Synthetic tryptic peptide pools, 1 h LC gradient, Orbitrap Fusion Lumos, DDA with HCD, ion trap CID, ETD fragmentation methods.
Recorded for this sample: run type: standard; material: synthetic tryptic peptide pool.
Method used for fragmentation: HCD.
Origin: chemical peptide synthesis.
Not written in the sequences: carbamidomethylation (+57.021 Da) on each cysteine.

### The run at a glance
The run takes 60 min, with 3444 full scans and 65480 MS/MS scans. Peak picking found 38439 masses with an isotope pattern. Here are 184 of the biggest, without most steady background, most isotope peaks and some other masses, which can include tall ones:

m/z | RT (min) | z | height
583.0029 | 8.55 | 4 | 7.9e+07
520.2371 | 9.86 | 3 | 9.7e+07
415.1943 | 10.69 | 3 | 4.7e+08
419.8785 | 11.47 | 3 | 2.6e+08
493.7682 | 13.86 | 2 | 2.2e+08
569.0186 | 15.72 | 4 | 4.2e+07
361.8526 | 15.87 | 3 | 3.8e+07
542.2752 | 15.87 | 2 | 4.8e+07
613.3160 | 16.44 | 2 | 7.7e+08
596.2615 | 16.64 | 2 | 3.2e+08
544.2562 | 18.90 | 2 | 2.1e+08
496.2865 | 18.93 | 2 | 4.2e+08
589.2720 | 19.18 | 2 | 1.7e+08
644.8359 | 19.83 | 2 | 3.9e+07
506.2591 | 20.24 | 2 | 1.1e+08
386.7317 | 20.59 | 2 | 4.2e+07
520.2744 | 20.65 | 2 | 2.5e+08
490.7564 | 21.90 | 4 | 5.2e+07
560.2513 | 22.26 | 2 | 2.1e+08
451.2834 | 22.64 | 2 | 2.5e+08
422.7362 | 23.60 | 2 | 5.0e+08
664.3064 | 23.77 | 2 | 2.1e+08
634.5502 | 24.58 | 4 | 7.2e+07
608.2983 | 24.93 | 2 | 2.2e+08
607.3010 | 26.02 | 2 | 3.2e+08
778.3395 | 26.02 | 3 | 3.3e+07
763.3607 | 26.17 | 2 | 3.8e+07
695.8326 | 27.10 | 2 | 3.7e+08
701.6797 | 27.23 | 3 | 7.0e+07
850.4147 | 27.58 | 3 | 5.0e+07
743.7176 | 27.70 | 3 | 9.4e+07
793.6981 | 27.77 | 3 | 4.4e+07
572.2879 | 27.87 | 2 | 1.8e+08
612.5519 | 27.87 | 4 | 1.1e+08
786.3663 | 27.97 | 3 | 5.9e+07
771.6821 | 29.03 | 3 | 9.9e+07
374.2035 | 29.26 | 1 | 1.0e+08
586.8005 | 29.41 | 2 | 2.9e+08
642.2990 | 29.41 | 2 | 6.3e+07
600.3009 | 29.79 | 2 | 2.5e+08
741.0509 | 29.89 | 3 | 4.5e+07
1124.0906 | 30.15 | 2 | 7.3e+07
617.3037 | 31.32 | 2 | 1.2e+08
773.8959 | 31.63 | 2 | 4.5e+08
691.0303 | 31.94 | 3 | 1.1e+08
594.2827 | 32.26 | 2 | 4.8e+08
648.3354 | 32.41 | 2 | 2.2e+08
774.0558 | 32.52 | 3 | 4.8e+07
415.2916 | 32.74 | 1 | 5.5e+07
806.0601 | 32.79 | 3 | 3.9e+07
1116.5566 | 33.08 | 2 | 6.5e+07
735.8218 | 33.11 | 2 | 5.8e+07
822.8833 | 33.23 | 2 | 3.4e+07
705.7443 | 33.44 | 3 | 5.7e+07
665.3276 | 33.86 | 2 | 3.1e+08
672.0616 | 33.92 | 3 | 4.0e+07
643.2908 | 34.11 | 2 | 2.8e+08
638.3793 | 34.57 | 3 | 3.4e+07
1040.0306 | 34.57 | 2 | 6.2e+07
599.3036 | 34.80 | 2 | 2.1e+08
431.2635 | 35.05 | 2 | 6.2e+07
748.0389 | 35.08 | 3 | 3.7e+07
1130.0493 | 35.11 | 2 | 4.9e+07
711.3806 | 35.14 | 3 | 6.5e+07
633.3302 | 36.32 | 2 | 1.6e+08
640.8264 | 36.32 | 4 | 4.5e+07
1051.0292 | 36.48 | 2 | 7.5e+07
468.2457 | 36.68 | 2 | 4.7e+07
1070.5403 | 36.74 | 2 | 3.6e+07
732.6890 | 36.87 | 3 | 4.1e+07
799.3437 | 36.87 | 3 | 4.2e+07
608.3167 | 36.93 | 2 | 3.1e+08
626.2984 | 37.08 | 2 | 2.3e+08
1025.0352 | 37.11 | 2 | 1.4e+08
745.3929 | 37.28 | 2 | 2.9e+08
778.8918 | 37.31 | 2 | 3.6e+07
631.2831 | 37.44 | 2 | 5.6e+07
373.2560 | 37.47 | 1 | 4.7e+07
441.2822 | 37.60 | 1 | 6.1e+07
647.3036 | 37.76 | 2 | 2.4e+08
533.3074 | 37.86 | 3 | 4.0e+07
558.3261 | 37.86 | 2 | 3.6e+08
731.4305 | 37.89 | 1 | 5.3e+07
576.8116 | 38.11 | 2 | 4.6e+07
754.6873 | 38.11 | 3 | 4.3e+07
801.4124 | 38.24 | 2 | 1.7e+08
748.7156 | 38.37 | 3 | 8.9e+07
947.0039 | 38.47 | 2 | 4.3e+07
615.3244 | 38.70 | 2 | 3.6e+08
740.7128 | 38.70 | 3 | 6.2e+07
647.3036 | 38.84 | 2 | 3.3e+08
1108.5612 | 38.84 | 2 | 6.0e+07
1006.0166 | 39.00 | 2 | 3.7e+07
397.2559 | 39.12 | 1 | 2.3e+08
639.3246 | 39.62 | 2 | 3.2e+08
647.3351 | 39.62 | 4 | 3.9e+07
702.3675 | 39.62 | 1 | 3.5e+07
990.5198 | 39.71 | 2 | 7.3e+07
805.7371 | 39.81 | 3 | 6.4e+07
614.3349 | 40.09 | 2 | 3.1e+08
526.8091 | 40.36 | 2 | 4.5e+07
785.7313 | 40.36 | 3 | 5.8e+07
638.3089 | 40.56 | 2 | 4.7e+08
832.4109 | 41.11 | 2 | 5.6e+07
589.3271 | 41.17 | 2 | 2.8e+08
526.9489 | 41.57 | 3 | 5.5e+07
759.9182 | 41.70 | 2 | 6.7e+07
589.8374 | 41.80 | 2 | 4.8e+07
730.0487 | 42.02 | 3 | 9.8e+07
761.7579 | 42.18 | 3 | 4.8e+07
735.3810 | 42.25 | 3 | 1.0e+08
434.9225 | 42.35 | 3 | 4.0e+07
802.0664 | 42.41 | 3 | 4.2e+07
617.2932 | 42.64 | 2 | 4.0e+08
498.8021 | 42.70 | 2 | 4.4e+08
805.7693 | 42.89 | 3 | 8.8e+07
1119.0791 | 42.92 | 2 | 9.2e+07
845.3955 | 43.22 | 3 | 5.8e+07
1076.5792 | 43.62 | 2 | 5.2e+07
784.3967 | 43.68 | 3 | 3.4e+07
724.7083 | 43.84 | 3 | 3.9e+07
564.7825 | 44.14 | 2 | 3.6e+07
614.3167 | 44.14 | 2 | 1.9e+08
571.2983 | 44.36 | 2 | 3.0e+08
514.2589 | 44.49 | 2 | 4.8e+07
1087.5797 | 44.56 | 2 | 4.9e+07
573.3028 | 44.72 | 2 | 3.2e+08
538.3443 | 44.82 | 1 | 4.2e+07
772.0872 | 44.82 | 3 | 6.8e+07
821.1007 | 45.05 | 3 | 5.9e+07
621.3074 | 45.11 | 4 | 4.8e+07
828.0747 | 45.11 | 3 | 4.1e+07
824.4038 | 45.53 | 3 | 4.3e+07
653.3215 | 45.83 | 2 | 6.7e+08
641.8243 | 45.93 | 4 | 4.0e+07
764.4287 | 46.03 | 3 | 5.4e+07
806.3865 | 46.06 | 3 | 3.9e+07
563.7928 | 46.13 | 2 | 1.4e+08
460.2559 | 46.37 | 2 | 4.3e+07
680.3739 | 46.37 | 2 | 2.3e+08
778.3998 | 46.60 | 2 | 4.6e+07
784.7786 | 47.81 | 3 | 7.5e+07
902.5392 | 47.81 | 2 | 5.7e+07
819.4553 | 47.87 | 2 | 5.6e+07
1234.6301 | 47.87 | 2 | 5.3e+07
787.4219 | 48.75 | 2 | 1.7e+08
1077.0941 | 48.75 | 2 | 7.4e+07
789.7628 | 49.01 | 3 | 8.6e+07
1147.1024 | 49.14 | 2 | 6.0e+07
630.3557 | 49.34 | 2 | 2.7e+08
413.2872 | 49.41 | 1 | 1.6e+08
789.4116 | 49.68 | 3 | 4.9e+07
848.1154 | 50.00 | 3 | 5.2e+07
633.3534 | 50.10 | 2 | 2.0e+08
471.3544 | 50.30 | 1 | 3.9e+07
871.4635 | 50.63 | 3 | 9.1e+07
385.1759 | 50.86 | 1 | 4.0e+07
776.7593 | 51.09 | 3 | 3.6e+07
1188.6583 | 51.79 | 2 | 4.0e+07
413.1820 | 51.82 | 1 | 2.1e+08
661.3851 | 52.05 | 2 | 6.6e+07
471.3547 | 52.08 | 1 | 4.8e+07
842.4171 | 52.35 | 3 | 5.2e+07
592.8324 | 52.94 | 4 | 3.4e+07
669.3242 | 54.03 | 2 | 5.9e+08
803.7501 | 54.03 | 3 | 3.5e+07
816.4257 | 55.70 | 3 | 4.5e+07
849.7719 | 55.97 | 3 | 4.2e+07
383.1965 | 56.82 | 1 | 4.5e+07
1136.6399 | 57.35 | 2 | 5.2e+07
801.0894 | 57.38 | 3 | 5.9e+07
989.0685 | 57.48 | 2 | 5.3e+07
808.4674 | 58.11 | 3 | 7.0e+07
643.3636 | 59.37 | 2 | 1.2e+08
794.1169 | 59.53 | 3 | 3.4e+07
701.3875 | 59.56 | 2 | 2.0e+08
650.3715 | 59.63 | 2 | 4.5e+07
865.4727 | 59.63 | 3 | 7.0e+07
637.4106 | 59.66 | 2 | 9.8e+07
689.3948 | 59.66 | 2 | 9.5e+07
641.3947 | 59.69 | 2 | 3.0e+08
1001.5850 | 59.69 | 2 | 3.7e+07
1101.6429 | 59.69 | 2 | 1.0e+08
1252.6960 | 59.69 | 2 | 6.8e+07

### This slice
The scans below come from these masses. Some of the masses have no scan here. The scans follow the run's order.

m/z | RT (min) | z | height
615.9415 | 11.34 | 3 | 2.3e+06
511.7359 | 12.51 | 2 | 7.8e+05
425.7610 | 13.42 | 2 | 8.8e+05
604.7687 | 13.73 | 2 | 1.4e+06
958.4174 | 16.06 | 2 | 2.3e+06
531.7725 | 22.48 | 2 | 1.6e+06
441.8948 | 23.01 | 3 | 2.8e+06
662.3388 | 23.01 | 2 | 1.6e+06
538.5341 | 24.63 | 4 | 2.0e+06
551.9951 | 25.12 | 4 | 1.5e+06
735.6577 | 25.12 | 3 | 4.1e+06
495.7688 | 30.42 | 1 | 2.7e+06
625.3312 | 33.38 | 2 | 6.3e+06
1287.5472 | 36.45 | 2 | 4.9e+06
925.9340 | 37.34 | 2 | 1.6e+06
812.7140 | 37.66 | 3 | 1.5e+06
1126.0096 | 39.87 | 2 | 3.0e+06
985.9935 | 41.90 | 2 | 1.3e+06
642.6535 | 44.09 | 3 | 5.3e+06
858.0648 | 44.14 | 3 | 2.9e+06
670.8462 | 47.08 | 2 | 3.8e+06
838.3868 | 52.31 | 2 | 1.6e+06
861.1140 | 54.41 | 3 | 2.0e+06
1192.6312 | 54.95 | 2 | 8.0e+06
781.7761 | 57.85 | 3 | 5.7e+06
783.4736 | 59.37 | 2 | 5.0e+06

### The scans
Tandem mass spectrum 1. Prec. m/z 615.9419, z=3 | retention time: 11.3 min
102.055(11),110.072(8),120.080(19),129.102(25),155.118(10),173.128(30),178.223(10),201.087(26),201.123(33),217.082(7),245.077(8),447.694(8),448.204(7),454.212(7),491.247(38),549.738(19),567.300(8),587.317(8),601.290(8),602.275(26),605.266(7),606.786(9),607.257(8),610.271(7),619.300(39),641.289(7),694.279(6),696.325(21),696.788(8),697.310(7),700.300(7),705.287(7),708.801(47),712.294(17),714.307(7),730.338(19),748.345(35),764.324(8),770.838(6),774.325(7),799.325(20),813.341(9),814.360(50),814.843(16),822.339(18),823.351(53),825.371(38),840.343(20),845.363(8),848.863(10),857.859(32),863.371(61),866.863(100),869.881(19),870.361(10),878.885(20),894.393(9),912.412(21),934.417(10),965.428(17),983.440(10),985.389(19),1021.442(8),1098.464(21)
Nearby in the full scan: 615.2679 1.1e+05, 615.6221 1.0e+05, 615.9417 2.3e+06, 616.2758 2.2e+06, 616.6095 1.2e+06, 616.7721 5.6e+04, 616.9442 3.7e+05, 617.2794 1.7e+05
Explained peaks:
y5	491.247
y6 +Q	619.300
y7 +E	748.345
y8 +D	863.371
y9 +A	934.417
y10 +S	1021.442
y13^2 +HEE	708.801
y15^2 +TQ	823.351
y16^2 +S	866.863
b2 +LS	201.123
b6	696.325
b7 +E	825.371
b8 +S	912.412
b9 +A	983.440
b10 +D	1098.464
b10^2	549.738
b14^2	770.838
b15^2 +S	814.360
b16^2 +E	878.885
y2-H2O	201.087
y6-H2O	601.290
y6-NH3	602.275
y7-H2O	730.338
y8-H2O	845.363
y14-NH3^2	764.324
y15-NH3^2	814.843
y16-H2O^2	857.859
b8-H2O	894.393
b8-H2O^2	447.694
b9-H2O	965.428
b16-H2O^2	869.881
b16-NH3^2	870.361
a2	173.128
precursor-NH3^3	610.271
ES internal	217.082
DE internal	245.077
immonium E	102.055
immonium H	110.072
Sequence: LSTQHEESADEQKGSEA (99%)

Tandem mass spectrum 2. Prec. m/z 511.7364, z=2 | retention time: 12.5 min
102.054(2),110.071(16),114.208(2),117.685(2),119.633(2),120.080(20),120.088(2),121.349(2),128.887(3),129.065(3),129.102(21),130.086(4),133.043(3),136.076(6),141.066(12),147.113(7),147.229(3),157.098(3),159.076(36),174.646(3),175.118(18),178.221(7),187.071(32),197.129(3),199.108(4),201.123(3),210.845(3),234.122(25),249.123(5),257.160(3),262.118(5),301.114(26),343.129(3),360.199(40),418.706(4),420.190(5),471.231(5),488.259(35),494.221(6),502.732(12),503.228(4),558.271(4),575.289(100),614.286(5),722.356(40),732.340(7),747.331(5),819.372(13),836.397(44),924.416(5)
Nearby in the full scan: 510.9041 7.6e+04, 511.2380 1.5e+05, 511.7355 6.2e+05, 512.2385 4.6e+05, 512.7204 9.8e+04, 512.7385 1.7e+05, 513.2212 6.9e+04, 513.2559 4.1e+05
Explained peaks:
y1 +R	175.118
y3 +GQ	360.199
y4 +Q	488.259
y5 +S	575.289
y6 +F	722.356
y7 +N	836.397
y7^2	418.706
b2 +GE	187.071
b3 +N	301.114
y4-NH3	471.231
y7-NH3	819.372
a2	159.076
precursor-H2O^2	502.732
precursor-NH3^2	503.228
NF-CO internal	234.122
NF internal	262.118
FSQG internal	420.190
immonium E	102.054
immonium F	120.080
Sequence: GENFSQGQR (99%)

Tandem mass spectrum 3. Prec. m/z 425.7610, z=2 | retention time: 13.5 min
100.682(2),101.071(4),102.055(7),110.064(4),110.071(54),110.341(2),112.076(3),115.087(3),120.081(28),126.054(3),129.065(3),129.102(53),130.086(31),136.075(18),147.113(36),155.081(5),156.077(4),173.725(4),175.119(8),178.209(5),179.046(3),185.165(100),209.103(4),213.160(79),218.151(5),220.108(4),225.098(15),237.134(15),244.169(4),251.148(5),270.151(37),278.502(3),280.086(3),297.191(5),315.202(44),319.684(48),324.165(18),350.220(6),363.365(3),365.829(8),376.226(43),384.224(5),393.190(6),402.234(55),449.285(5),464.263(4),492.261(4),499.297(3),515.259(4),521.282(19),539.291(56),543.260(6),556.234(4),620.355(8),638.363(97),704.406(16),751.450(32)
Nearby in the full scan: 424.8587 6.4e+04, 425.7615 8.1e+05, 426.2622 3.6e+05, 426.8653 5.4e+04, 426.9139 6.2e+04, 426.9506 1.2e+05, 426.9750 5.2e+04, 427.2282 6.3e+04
Explained peaks:
y1 +K	147.113
y2 +A	218.151
y3 +P	315.202
y4 +S	402.234
y5 +H	539.291
y5^2	270.151
y6 +V	638.363
y6^2	319.684
y7 +L	751.450
y7^2	376.226
b2 +VL	213.160
b4 +VH	449.285
b7 +SPA	704.406
y1-H2O	129.102
y1-NH3	130.086
y3-H2O	297.191
y4-H2O	384.224
y5-H2O	521.282
y6-H2O	620.355
a2	185.165
HS internal	225.098
VH internal	237.134
VHS internal	324.165
LVH internal	350.220
HSPA internal	393.190
immonium H	110.071
Sequence: VLVHSPAK (99%)

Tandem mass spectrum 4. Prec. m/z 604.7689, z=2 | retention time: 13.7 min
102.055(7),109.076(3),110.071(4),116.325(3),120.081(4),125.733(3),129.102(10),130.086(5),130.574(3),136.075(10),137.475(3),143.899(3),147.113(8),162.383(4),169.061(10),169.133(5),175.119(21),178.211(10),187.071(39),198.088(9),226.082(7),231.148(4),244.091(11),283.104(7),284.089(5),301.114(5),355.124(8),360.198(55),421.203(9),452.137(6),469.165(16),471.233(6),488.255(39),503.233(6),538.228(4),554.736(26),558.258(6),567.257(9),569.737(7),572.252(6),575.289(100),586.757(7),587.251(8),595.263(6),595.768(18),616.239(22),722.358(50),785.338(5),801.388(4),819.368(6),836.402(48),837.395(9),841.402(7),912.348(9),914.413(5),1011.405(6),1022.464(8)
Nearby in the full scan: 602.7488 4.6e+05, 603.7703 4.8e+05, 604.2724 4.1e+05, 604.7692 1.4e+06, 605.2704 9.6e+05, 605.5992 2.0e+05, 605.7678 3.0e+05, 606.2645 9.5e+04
Compared with scan 2, this peptide measures about 186.07 Da heavier. Shared peaks include that scan's y1, y3, y4, y5, y6 and y7.
Explained peaks:
y1 +R	175.119
y3 +GQ	360.198
y4 +Q	488.255
y5 +S	575.289
y6 +F	722.358
y7 +N	836.402
y9 +GE	1022.464
b2 +EG	187.071
b3 +G	244.091
y4-NH3	471.233
y5-NH3	558.258
y7-NH3	819.368
b2-H2O	169.061
b3-H2O	226.082
b4-H2O	355.124
b5-H2O	469.165
b6-H2O	616.239
a1	102.055
precursor-H2O^2	595.768
GEN-H2O internal	283.104
GEN internal	301.114
immonium F	120.081
y7 iso1	837.395
Sequence: EGGENFSQGQR (99%)

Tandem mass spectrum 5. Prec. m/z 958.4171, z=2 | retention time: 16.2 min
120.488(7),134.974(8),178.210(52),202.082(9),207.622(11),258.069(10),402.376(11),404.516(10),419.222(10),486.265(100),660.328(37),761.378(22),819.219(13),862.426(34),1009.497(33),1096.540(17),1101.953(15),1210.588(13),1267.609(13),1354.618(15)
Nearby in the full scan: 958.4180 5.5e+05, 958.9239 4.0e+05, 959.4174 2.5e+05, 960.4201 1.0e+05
Explained peaks:
y4	486.265
y6 +SS	660.328
y7 +T	761.378
y8 +T	862.426
y9 +F	1009.497
y10 +S	1096.540
y11 +N	1210.588
y12 +G	1267.609
y13 +S	1354.618
NS internal	202.082
Sequence: SGNTSDSGNSFTTSSPQNK (99%)

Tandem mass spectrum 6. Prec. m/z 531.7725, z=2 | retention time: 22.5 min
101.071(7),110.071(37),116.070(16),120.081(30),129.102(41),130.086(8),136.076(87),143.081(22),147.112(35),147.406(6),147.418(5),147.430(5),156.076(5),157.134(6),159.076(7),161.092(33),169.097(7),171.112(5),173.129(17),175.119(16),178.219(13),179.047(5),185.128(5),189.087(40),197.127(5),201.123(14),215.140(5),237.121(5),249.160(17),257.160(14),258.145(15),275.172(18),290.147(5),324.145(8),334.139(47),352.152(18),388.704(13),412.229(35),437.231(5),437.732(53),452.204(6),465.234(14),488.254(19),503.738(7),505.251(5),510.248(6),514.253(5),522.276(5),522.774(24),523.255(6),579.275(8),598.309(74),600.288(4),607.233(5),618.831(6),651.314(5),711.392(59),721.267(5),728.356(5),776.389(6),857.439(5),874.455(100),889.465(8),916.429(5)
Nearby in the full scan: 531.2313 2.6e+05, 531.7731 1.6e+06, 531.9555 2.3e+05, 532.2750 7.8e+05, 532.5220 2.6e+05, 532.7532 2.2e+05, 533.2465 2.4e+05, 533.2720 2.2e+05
Explained peaks:
y1 +K	147.112
y2 +Q	275.172
y3 +H	412.229
y4 +W	598.309
y5 +L	711.392
y6 +Y	874.455
y6^2	437.732
y7^2 +T	488.254
b2 +ST	189.087
b3 +Y	352.152
b4 +L	465.234
b5 +W	651.314
b7 +HQ	916.429
y1-H2O	129.102
y1-NH3	130.086
y2-H2O	257.160
y2-NH3	258.145
b3-H2O	334.139
a2	161.092
precursor-NH3^2	523.255
WH internal	324.145
LWH internal	437.231
WHQ internal	452.204
YLWH internal	600.288
immonium Q	101.071
immonium H	110.071
immonium Y	136.076
Sequence: STYLWHQK (99%)

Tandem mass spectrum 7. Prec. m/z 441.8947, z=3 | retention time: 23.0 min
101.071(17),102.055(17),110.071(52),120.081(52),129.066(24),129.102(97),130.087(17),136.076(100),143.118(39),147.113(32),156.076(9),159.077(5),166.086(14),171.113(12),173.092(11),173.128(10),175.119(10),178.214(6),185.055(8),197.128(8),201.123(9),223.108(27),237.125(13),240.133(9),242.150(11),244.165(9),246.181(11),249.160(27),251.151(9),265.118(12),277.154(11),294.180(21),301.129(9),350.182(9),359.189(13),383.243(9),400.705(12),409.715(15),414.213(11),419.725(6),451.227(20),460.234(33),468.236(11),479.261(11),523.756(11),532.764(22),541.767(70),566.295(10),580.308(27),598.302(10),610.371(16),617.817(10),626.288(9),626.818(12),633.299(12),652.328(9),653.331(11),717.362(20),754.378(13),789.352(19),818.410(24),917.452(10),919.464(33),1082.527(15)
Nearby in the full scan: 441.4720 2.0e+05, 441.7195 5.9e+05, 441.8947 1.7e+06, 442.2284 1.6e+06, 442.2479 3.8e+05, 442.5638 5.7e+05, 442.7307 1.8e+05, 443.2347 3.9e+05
Explained peaks:
y1 +F	166.086
y2 +K	294.180
y4 +GQ	479.261
y4^2	240.133
y5 +T	580.308
y6 +H	717.362
y6^2	359.189
y7 +T	818.410
y7^2	409.715
y8 +T	919.464
y8^2	460.234
y9 +Y	1082.527
y9^2	541.767
y10^2 +L	598.302
y11^2 +G	626.818
b2 +AG	129.066
b3 +L	242.150
y2-NH3	277.154
y6-H2O^2	350.182
y7-H2O^2	400.705
y8-H2O^2	451.227
y9-H2O^2	532.764
y11-H2O^2	617.817
a2	101.071
GL-CO internal	143.118
TG internal	159.077
GL internal	171.113
YT-CO internal	237.125
YT internal	265.118
immonium H	110.071
immonium F	120.081
immonium Y	136.076
Sequence: AGLYTTHTGQKF (99%)

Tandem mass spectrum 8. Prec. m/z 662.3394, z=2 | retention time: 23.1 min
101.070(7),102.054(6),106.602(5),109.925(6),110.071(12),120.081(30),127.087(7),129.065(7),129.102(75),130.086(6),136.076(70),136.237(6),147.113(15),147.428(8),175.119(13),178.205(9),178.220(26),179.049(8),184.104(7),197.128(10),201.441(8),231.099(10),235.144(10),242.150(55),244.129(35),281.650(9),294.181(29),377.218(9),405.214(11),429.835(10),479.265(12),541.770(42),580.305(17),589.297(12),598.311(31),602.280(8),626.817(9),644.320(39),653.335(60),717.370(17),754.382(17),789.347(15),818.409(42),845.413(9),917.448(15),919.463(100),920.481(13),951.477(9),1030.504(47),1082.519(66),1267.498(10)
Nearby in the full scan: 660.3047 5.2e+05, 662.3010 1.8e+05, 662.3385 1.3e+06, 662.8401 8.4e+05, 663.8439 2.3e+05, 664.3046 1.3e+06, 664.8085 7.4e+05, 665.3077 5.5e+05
The same neutral mass as scan 7, at another charge and at about the same time. Recurring here: scan 7's y5, y6, y7, y8, y9, y9^2, y10^2 and y11^2.
Explained peaks:
y2 +KF	294.181
y4 +GQ	479.265
y5 +T	580.305
y6 +H	717.370
y7 +T	818.409
y8 +T	919.463
y9 +Y	1082.519
y9^2	541.770
y10^2 +L	598.311
y11^2 +G	626.817
b2 +AG	129.065
b3 +L	242.150
b4 +Y	405.214
b8	845.413
b10 +GQ	1030.504
b6-H2O	589.297
a2	101.070
a4	377.218
precursor-H2O^2	653.335
immonium H	110.071
immonium F	120.081
immonium Y	136.076
y8 iso1	920.481
Sequence: AGLYTTHTGQKF (99%)

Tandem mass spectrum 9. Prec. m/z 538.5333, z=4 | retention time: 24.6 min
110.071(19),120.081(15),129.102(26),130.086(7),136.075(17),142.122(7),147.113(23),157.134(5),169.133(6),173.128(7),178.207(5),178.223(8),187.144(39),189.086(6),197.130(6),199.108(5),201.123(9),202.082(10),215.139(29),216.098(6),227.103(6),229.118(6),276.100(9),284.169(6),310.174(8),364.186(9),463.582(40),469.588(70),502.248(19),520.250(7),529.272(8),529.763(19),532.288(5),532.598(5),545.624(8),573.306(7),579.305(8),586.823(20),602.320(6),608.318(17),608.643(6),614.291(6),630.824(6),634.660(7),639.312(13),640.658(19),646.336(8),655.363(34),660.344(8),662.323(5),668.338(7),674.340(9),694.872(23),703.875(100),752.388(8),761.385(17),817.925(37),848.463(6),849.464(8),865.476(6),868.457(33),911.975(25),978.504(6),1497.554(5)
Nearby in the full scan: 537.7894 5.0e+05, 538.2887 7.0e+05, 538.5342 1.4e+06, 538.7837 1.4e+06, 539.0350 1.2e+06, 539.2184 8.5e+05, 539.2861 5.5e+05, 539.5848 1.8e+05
Explained peaks:
y1 +K	147.113
y2 +H	284.169
y4 +SM	502.248
y5 +H	639.312
y6 +L	752.388
y7 +I	865.476
y10^2 +GHL	586.823
y11^2 +H	655.363
y12^2 +P	703.875
y12^3	469.588
y13^2 +D	761.385
y14^2 +L	817.925
y14^3	545.624
y15^2 +T	868.457
y15^3	579.305
y16^2 +S	911.975
y16^3	608.318
y17^3 +N	646.336
b2 +LT	215.139
y1-H2O	129.102
y1-NH3	130.086
y7-NH3	848.463
y12-H2O^2	694.872
b2-H2O	197.130
a2	187.144
ST internal	189.086
LD-CO internal	201.123
NS internal	202.082
TN internal	216.098
LD internal	229.118
immonium H	110.071
y16^3 iso1	608.643
Sequence: LTNSTLDPHGHLILHSMHK (99%)

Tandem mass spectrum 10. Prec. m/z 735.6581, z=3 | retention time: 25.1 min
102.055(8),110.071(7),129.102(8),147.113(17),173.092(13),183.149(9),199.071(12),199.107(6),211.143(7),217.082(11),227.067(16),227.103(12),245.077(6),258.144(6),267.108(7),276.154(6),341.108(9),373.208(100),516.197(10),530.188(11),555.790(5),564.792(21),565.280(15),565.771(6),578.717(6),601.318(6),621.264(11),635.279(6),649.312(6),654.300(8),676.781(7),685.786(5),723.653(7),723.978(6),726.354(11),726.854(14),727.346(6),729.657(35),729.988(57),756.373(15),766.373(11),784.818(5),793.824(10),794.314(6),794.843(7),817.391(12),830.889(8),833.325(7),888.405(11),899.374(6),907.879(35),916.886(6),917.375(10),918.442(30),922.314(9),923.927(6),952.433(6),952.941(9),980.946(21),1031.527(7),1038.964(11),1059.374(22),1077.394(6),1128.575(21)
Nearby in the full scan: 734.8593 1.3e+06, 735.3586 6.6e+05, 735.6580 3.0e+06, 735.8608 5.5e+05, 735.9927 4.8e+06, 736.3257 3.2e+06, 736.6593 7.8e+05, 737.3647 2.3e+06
Explained peaks:
y1 +K	147.113
y2 +E	276.154
y3 +P	373.208
y5 +LD	601.318
y7 +SE	817.391
y8 +T	918.442
y9 +L	1031.527
y10 +P	1128.575
y10^2	564.792
y13^2 +HEH	766.373
y14^2 +E	830.889
y15^2 +D	888.405
y16^2 +A	923.927
y17^2 +G	952.433
y18^2 +G	980.946
y18^3	654.300
b2 +ED	245.077
b10	1077.394
b17^2	916.886
y1-H2O	129.102
y2-H2O	258.144
y10-H2O^2	555.790
b2-H2O	227.067
b4-H2O	341.108
b9-H2O	922.314
b10-H2O	1059.374
b10-H2O^2	530.188
b11-H2O^2	578.717
b13-H2O^2	685.786
b15-H2O^2	793.824
b17-H2O^2	907.879
a1	102.055
a2	217.082
precursor-H2O^3	729.657
precursor-NH3^3	729.988
PL-CO internal	183.149
PE-CO internal	199.107
PL internal	211.143
PE internal	227.103
EH internal	267.108
immonium H	110.071
b15-H2O^2 iso1	794.314
b17^2 iso1	917.375
y17^2 iso1	952.941
Sequence: EDGGADEHEHPLTSELDPEK (99%)

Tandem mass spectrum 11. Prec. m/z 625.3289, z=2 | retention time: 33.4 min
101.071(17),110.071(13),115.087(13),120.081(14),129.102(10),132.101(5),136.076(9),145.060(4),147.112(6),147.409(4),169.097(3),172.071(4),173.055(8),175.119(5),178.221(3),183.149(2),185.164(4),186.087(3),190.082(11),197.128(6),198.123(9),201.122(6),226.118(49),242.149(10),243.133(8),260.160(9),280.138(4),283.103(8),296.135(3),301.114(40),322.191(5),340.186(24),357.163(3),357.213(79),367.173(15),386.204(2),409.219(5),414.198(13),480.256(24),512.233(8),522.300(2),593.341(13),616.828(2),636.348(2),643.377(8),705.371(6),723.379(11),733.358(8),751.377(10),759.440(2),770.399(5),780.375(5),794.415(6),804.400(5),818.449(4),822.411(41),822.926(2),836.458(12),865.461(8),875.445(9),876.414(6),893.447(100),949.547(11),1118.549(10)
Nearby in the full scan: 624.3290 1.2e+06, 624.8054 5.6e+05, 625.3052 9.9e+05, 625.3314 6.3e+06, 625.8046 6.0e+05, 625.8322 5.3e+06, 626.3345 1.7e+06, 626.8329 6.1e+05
Explained peaks:
y1 +L	132.101
y2 +Q	260.160
y3 +P	357.213
y6 +HAA	636.348
y7 +S	723.379
y8 +I	836.458
y9 +I	949.547
b2 +DG	173.055
b3 +Q	301.114
b4 +I	414.198
b7 +ISH	751.377
b8 +A	822.411
b9 +A	893.447
b11 +PQ	1118.549
y2-H2O	242.149
y2-NH3	243.133
y3-NH3	340.186
y7-H2O	705.371
y8-H2O	818.449
b3-H2O	283.103
b7-H2O	733.358
b8-H2O	804.400
b9-H2O	875.445
b9-NH3	876.414
a2	145.060
a4	386.204
a8	794.415
a9	865.461
AP internal	169.097
GQ internal	186.087
PQ-CO internal	198.123
IS internal	201.122
PQ internal	226.118
HAA internal	280.138
SHA internal	296.135
SHAA internal	367.173
ISHA internal	409.219
immonium Q	101.071
immonium H	110.071
Sequence: DGQIISHAAPQL (99%)

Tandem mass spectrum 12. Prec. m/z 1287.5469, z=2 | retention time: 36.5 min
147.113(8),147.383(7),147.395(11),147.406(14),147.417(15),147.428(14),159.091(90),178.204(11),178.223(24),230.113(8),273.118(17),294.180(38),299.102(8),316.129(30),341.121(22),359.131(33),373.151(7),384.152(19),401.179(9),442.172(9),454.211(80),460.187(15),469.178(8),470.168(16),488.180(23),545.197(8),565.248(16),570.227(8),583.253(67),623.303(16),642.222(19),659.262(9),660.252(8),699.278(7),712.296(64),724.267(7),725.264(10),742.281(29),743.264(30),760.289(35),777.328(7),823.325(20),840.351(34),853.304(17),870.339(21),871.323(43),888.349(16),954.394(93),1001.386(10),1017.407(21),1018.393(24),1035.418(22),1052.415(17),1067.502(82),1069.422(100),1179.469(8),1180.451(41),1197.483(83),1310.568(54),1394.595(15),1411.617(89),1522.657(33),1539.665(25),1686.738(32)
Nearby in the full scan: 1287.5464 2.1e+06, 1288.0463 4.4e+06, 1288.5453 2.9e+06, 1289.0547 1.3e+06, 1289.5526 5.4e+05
Explained peaks:
y1 +K	147.113
y2 +F	294.180
y3 +C	454.211
y4 +E	583.253
y5 +E	712.296
y6 +Q	840.351
y7 +N	954.394
y8 +D	1069.422
y9 +Q	1197.483
y10 +L	1310.568
y11 +T	1411.617
y12 +Q	1539.665
y13 +F	1686.738
b3 +GDW	359.131
b4 +E	488.180
b5 +G	545.197
b7 +NT	760.289
b8 +Q	888.349
b9 +F	1035.418
y4-H2O	565.248
y6-NH3	823.325
y9-H2O	1179.469
y9-NH3	1180.451
y11-NH3	1394.595
y12-NH3	1522.657
b3-H2O	341.121
b4-H2O	470.168
b7-H2O	742.281
b7-NH3	743.264
b8-H2O	870.339
b8-NH3	871.323
b9-H2O	1017.407
b9-NH3	1018.393
a4	460.187
TQ internal	230.113
GNT internal	273.118
WE internal	316.129
WEG internal	373.151
GNTQ internal	401.179
immonium W	159.091
Sequence: GDWEGNTQFQTLQDNQEECFK (99%)

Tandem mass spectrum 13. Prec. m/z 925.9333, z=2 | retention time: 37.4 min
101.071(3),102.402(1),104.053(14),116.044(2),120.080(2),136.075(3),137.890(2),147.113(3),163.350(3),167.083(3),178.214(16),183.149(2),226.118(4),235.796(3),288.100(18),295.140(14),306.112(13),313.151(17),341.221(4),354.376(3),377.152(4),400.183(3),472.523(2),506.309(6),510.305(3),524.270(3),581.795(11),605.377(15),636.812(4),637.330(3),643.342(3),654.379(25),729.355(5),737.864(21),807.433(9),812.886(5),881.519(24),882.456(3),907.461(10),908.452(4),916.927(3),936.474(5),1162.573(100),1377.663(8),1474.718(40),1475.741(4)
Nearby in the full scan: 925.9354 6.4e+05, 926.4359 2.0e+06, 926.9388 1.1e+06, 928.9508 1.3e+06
Explained peaks:
y4	506.309
y5 +V	605.377
y7 +SD	807.433
y8 +E	936.474
y10 +PE	1162.573
y10^2	581.795
y12 +SQ	1377.663
y13 +P	1474.718
y13^2	737.864
b3 +SSM	306.112
b4 +A	377.152
y11-H2O^2	636.812
y13-NH3^2	729.355
b3-H2O	288.100
precursor-H2O^2	916.927
QP internal	226.118
PSQ-H2O internal	295.140
PSQ internal	313.151
immonium Q	101.071
immonium M	104.053
immonium F	120.080
y13 iso1	1475.741
Sequence: SSMAPSQPEESDVFLRA (99%)

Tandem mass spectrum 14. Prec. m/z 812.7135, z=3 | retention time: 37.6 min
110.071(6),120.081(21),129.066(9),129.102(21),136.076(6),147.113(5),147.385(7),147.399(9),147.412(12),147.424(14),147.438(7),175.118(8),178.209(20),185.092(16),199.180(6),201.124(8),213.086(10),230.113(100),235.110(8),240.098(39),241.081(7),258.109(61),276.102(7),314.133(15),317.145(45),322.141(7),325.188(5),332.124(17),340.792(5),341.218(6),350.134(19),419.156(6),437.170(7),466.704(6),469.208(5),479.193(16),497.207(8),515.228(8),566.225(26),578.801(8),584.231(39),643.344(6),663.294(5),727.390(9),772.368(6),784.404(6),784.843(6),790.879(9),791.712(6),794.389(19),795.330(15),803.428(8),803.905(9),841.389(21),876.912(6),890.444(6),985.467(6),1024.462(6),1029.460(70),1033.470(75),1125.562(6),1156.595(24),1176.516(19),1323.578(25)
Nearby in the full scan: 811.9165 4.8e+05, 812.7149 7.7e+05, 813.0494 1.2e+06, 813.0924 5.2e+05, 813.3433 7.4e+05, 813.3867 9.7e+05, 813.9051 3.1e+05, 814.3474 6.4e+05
Explained peaks:
y1 +R	175.118
y7	795.330
y8^2 +H	466.704
y9 +P	1029.460
y9^2	515.228
y10 +F	1176.516
y11 +F	1323.578
y14^2 +GSI	790.879
y15^2 +T	841.389
y16^2 +A	876.912
y19^2 +PDT	1033.470
b2 +EQ	258.109
y19-H2O^2	1024.462
b2-H2O	240.098
b2-NH3	241.081
a2	230.113
PD-CO internal	185.092
SI internal	201.124
PD internal	213.086
PDT internal	314.133
ATGS internal	317.145
immonium H	110.071
immonium F	120.081
Sequence: EQIPDTATGSIFFPHCNSASTR (99%)

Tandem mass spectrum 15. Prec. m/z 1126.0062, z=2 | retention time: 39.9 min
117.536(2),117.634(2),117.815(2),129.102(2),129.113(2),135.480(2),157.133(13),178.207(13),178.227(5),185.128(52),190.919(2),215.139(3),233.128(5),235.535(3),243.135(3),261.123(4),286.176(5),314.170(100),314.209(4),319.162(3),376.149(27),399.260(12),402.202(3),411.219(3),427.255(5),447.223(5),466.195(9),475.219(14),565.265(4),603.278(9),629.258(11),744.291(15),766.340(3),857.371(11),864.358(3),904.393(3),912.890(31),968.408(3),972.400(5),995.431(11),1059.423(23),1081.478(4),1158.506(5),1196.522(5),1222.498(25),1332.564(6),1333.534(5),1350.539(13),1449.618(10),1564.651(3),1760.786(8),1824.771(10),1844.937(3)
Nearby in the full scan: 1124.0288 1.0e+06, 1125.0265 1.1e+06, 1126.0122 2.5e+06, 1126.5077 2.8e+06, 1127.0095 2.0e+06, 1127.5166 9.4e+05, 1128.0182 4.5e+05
Explained peaks:
y3 +DGK	319.162
y4 +M[Oxidation]	466.195
y5 +Y	629.258
y6 +D	744.291
y7 +I	857.371
y8 +D	972.400
y9 +S	1059.423
y10 +Y	1222.498
y11 +Q	1350.539
y12 +V	1449.618
y13 +D	1564.651
y14^2 +Y	864.358
y15 +P	1824.771
y15^2	912.890
b2 +LA	185.128
b3 +E	314.170
b4 +I	427.255
y1-H2O	129.102
y4-CH4SO	402.202
y5-CH4SO	565.265
y9-CH4SO	995.431
y10-CH4SO	1158.506
y11-H2O	1332.564
y11-NH3	1333.534
y15-CH4SO	1760.786
a2	157.133
a3	286.176
a4	399.260
EI-CO internal	215.139
PY-CO internal	233.128
EI internal	243.135
PY internal	261.123
PYD internal	376.149
AEIP internal	411.219
PYDV internal	475.219
PYDVQ internal	603.278
PYDVQY internal	766.340
Sequence: LAEIPYDVQYSDIDYM[Oxidation]DGK (99%)

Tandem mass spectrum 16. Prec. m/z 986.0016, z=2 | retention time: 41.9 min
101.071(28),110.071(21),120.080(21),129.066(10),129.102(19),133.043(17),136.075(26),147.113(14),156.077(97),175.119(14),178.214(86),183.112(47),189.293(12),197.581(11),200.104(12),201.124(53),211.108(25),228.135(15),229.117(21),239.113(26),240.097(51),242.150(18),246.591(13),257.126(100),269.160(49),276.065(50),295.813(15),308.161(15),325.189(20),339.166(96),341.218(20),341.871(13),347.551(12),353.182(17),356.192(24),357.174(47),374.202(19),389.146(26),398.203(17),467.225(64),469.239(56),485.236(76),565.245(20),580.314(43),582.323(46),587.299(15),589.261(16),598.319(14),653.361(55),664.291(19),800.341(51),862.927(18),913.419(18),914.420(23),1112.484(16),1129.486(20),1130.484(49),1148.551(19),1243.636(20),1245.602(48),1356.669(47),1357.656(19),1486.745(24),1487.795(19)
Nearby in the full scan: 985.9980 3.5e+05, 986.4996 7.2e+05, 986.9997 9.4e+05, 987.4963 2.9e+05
Explained peaks:
y1 +H	156.077
y2 +L	269.160
y3 +E	398.203
y4 +A	469.239
y5 +I	582.323
y6 +A	653.361
y11	1245.602
y13 +IQ	1486.745
b2 +EV	229.117
b3 +Q	357.174
b4 +Q	485.236
b5 +I	598.319
y15-H2O^2	862.927
b2-H2O	211.108
b3-H2O	339.166
b4-H2O	467.225
b5-H2O	580.314
a2	201.124
VQ internal	228.135
QI internal	242.150
QQ internal	257.126
VQQ internal	356.192
immonium Q	101.071
immonium H	110.071
immonium Y	136.075
Sequence: EVQQIQSNYDIAIAELH (90%)

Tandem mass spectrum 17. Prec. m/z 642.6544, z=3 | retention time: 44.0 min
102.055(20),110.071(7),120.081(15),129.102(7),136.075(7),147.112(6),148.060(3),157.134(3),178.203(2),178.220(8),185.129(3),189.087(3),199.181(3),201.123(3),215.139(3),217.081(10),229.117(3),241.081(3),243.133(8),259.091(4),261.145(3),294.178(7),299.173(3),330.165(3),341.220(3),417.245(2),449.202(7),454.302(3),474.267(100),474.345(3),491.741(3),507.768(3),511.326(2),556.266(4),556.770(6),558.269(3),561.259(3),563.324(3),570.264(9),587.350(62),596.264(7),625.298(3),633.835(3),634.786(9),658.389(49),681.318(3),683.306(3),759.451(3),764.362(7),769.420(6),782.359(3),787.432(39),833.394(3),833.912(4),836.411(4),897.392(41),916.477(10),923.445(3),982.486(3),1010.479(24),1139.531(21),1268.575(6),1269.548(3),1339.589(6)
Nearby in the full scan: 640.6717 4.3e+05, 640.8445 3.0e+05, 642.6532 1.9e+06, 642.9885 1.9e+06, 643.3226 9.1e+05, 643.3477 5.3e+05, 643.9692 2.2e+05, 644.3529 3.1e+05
Explained peaks:
y1 +E	148.060
y2 +L	261.145
y3 +R	417.245
y4 +G	474.267
y5 +L	587.350
y5^2	294.178
y6 +A	658.389
y7 +E	787.432
y8 +E	916.477
b2 +SE	217.081
b3 +L	330.165
b5 +EH	596.264
b6 +S	683.306
b7 +V	782.359
b8 +D	897.392
b8^2	449.202
b9 +L	1010.479
b10 +E	1139.531
b10^2	570.264
b11 +E	1268.575
b11^2	634.786
b12 +A	1339.589
y2-H2O	243.133
y7-H2O	769.420
b7-H2O	764.362
b10-H2O^2	561.259
a2	189.087
a9	982.486
AL-CO internal	157.134
AL internal	185.129
DL-CO internal	201.123
DL internal	229.117
EE-H2O internal	241.081
EE internal	259.091
immonium E	102.055
immonium H	110.071
Sequence: SELEHSVDLEEALGRLE (99%)

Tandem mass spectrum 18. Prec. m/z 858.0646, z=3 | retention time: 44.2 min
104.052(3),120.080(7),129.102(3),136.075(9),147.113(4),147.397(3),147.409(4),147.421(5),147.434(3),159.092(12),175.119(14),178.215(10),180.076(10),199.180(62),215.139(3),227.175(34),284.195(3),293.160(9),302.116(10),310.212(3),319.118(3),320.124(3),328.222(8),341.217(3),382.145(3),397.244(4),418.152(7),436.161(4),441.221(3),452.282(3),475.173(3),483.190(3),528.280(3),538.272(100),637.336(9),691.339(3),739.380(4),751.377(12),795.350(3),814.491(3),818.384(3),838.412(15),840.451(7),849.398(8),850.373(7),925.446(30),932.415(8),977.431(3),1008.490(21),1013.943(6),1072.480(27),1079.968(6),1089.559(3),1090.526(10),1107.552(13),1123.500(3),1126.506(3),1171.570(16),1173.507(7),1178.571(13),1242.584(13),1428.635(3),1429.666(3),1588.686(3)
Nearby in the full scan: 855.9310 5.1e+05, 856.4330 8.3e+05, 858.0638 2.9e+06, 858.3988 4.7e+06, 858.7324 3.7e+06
Explained peaks:
y1 +R	175.119
y3 +HE	441.221
y4 +P	538.272
y5 +V	637.336
y6 +N	751.377
y7 +S	838.412
y8 +S	925.446
y9 +M[Oxidation]	1072.480
y11 +AV	1242.584
y13 +CW	1588.686
y15^2 +FQ	932.415
y16^2 +Y	1013.943
y19^2 +TSM	1173.507
b2 +LL	227.175
b3 +T	328.222
y9-CH4SO	1008.490
y10-CH4SO	1107.552
y14-NH3^2	850.373
b3-H2O	310.212
b4-H2O	397.244
b5-H2O	528.280
b6-H2O	691.339
b9-H2O	1126.506
a2	199.180
LT internal	215.139
TSM-H2O internal	302.116
TSM internal	320.124
SMY internal	382.145
CWA internal	418.152
FQC internal	436.161
QCW internal	475.173
TSMY internal	483.190
immonium M	104.052
immonium F	120.080
immonium Y	136.075
immonium W	159.092
Sequence: LLTSMYFQCWAVM[Oxidation]SSNVPHER (99%)

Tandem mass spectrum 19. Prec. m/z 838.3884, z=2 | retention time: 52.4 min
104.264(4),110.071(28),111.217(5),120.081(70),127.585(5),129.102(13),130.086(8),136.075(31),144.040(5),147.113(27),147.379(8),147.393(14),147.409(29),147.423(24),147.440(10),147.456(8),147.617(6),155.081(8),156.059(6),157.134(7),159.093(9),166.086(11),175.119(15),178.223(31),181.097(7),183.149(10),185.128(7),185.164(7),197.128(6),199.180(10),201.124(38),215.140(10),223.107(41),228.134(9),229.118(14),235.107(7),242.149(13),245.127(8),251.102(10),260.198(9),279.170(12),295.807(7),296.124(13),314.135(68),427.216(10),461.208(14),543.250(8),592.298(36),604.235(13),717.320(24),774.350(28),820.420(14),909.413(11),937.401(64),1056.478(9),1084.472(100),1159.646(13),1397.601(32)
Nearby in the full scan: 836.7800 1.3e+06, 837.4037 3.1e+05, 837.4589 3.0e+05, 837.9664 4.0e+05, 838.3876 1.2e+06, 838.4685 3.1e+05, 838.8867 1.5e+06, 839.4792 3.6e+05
Explained peaks:
y1 +F	166.086
y2 +L	279.170
y5 +PTD	592.298
b2 +SY	251.102
b5 +SEH	604.235
b6 +L	717.320
b8 +GY	937.401
b9 +F	1084.472
b12 +PTD	1397.601
a2	223.107
a8	909.413
a9	1056.478
DL-CO internal	201.124
DL internal	229.118
FP internal	245.127
PTD-H2O internal	296.124
PTD internal	314.135
PTDL internal	427.216
FPTD internal	461.208
immonium H	110.071
immonium F	120.081
immonium Y	136.075
Sequence: SYSEHLGYFPTDLF (99%)

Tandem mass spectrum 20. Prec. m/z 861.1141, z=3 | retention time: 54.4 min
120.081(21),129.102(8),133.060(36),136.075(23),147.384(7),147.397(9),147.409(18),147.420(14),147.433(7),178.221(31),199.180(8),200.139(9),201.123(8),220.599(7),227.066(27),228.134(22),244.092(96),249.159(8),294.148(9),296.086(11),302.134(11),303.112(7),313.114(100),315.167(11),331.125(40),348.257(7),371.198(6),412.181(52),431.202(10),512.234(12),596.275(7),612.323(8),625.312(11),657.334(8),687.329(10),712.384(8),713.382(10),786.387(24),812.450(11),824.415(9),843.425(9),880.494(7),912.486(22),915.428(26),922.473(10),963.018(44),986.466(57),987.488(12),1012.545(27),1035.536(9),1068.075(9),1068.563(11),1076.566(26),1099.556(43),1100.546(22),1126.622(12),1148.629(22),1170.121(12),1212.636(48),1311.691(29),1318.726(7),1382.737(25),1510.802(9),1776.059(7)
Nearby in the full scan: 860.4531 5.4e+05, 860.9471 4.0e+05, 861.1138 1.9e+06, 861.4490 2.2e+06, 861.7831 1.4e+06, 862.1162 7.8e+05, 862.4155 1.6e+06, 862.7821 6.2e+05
Explained peaks:
y2 +M[Oxidation]K	294.148
y3 +H	431.202
y5 +QQ	687.329
y6 +V	786.387
y7 +E	915.428
y8 +A	986.466
y9 +L	1099.556
y10 +L	1212.636
y11 +V	1311.691
y12 +A	1382.737
y13 +Q	1510.802
y14^2 +I	812.450
y16^2 +EA	912.486
y17^2 +T	963.018
y18^2 +V	1012.545
y19^2 +Q	1076.566
b2 +DQ	244.092
b3 +S	331.125
b6 +VQV	657.334
y1-H2O	129.102
y8-CH4SO	922.473
y10-CH4SO	1148.629
y16-CH4SO^2	880.494
y19-NH3^2	1068.075
b2-NH3	227.066
b3-H2O	313.114
b4-H2O	412.181
VQ-CO internal	200.139
VT internal	201.123
VQ internal	228.134
TEA internal	302.134
QSV internal	315.167
y19-NH3^2 iso1	1068.563
y9 iso1	1100.546
Sequence: DQSVQVTEAIQAVLLAEVQQHM[Oxidation]K (99%)

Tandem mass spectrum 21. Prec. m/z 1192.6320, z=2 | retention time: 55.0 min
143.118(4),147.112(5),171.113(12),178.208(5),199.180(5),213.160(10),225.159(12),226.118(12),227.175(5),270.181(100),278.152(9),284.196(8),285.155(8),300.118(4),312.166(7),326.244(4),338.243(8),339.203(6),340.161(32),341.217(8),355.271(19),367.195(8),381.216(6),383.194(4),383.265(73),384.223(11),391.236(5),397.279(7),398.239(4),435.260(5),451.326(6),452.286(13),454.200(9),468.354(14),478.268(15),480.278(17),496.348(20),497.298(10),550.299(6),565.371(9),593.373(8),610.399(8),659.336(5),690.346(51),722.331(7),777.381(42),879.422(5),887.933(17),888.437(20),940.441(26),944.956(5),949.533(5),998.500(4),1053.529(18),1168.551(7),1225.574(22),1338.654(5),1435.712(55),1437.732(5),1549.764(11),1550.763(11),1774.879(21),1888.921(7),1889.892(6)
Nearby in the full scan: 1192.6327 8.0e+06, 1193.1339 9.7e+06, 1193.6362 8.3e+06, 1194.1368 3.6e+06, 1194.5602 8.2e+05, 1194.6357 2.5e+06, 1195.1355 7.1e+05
Explained peaks:
y1 +K	147.112
y2 +M	278.152
y3 +L	391.236
y4 +S	478.268
y6 +PD	690.346
y7 +S	777.381
y8 +Y	940.441
y9 +I	1053.529
y10 +D	1168.551
y11 +G	1225.574
y12 +L	1338.654
y13 +P	1435.712
y14 +N	1549.764
y16 +PQ	1774.879
y16^2	887.933
y17 +N	1888.921
y17^2	944.956
b2 +GL	171.113
b3 +V	270.181
b4 +L	383.265
b5 +I	496.348
b9	949.533
y16-NH3^2	879.422
a2	143.118
a4	355.271
a5	468.354
LI-CO internal	199.180
LV internal	213.160
PQ internal	226.118
LI internal	227.175
SPD internal	300.118
LVL internal	326.244
NPQ internal	340.161
LIN internal	341.217
PLGD internal	383.194
NPQN internal	454.200
PQNPL internal	550.299
PLGDIY internal	659.336
y16^2 iso1	888.437
y14 iso1	1550.763
Sequence: GLVLINPQNPLGDIYSPDSLMK (99%)

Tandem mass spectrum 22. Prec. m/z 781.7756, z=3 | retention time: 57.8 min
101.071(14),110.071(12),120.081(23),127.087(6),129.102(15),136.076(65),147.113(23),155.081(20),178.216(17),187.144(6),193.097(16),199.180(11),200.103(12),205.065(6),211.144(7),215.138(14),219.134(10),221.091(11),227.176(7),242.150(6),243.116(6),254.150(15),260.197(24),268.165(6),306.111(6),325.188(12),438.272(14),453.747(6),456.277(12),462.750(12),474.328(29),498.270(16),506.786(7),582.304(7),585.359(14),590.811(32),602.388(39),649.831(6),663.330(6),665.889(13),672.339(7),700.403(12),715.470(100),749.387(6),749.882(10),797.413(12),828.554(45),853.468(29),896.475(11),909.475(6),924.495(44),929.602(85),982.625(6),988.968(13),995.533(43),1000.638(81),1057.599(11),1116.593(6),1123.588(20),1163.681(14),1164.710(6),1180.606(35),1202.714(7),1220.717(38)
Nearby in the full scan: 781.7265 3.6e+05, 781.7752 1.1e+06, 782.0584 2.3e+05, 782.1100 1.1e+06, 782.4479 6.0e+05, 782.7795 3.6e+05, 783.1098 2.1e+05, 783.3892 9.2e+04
Explained peaks:
y1 +K	147.113
y2 +I	260.197
y3^2 +L	187.144
y4 +T	474.328
y5 +Q	602.388
y6 +I	715.470
y7 +L	828.554
y8 +T	929.602
y9 +A	1000.638
y11 +GY	1220.717
b2 +GM[Oxidation]	205.065
b3 +T	306.111
b8	853.468
b9 +A	924.495
b9^2	462.750
b10 +A	995.533
b10^2	498.270
b11 +Q	1123.588
b12 +G	1180.606
b12^2	590.811
b13^2 +Y	672.339
y1-H2O	129.102
y5-NH3	585.359
y9-H2O	982.625
y11-H2O	1202.714
y12-H2O^2	665.889
b9-H2O^2	453.747
b12-NH3^2	582.304
b13-H2O^2	663.330
b15-H2O^2	749.387
b15-NH3^2	749.882
GY-CO internal	193.097
LL-CO internal	199.180
AQ internal	200.103
TL internal	215.138
GY internal	221.091
LL internal	227.176
IQ internal	242.150
TLIQ internal	456.277
immonium Q	101.071
immonium H	110.071
immonium Y	136.076
Sequence: GM[Oxidation]TLLHLAAAQGYATLIQTLIK (99%)

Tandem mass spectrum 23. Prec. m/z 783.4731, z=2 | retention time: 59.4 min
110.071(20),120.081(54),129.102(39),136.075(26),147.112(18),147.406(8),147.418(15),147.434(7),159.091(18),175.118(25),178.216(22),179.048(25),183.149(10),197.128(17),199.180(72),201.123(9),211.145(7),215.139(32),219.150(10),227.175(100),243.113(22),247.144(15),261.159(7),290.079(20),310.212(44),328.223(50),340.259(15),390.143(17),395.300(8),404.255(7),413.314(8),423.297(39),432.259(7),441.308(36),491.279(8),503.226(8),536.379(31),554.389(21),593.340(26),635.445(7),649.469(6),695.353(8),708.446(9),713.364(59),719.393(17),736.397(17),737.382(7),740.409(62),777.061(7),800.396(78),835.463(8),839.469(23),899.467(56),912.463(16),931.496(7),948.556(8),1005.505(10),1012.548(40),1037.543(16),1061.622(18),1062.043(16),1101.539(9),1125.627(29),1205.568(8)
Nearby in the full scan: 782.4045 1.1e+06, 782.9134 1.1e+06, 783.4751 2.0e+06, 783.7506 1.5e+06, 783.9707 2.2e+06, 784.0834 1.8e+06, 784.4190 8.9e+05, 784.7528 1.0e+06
Explained peaks:
y2 +HS	243.113
y3 +M[Oxidation]	390.143
y4 +L	503.226
y6 +PI	713.364
y7 +S	800.396
y8 +V	899.467
y9 +L	1012.548
y10 +L	1125.627
b2 +LL	227.175
b3 +T	328.223
b4 +I	441.308
b5 +L	554.389
y6-H2O	695.353
y7-CH4SO	736.397
y8-CH4SO	835.463
y9-CH4SO	948.556
y10-CH4SO	1061.622
b3-H2O	310.212
b4-H2O	423.297
b5-H2O	536.379
b6-H2O	649.469
a2	199.180
a4	413.314
PI-CO internal	183.149
LT-H2O internal	197.128
PI internal	211.145
LT internal	215.139
ILL internal	340.259
immonium H	110.071
Sequence: LLTILLVSPILM[Oxidation]HS (99%)

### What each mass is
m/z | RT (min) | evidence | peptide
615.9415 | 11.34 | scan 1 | LSTQHEESADEQKGSEA
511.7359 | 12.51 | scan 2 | GENFSQGQR
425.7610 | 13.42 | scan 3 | VLVHSPAK
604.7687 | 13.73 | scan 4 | EGGENFSQGQR
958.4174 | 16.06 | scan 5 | SGNTSDSGNSFTTSSPQNK
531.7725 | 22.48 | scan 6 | STYLWHQK
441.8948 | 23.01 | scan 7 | AGLYTTHTGQKF
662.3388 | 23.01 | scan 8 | AGLYTTHTGQKF
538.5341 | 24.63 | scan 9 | LTNSTLDPHGHLILHSMHK
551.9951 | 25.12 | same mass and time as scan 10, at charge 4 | EDGGADEHEHPLTSELDPEK
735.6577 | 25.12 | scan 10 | EDGGADEHEHPLTSELDPEK
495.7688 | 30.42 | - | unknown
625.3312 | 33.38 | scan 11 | DGQIISHAAPQL
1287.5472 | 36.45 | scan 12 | GDWEGNTQFQTLQDNQEECFK
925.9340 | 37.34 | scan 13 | SSMAPSQPEESDVFLRA
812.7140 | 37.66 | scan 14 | EQIPDTATGSIFFPHCNSASTR
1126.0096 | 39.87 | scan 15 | LAEIPYDVQYSDIDYM[Oxidation]DGK
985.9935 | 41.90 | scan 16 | EVQQIQSNYDIAIAELH
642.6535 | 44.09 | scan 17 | SELEHSVDLEEALGRLE
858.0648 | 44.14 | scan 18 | LLTSMYFQCWAVM[Oxidation]SSNVPHER
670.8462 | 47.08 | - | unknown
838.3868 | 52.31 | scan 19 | SYSEHLGYFPTDLF
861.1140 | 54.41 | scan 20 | DQSVQVTEAIQAVLLAEVQQHM[Oxidation]K
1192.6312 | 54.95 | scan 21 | GLVLINPQNPLGDIYSPDSLMK
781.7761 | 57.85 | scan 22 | GM[Oxidation]TLLHLAAAQGYATLIQTLIK
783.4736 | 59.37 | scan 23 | LLTILLVSPILM[Oxidation]HS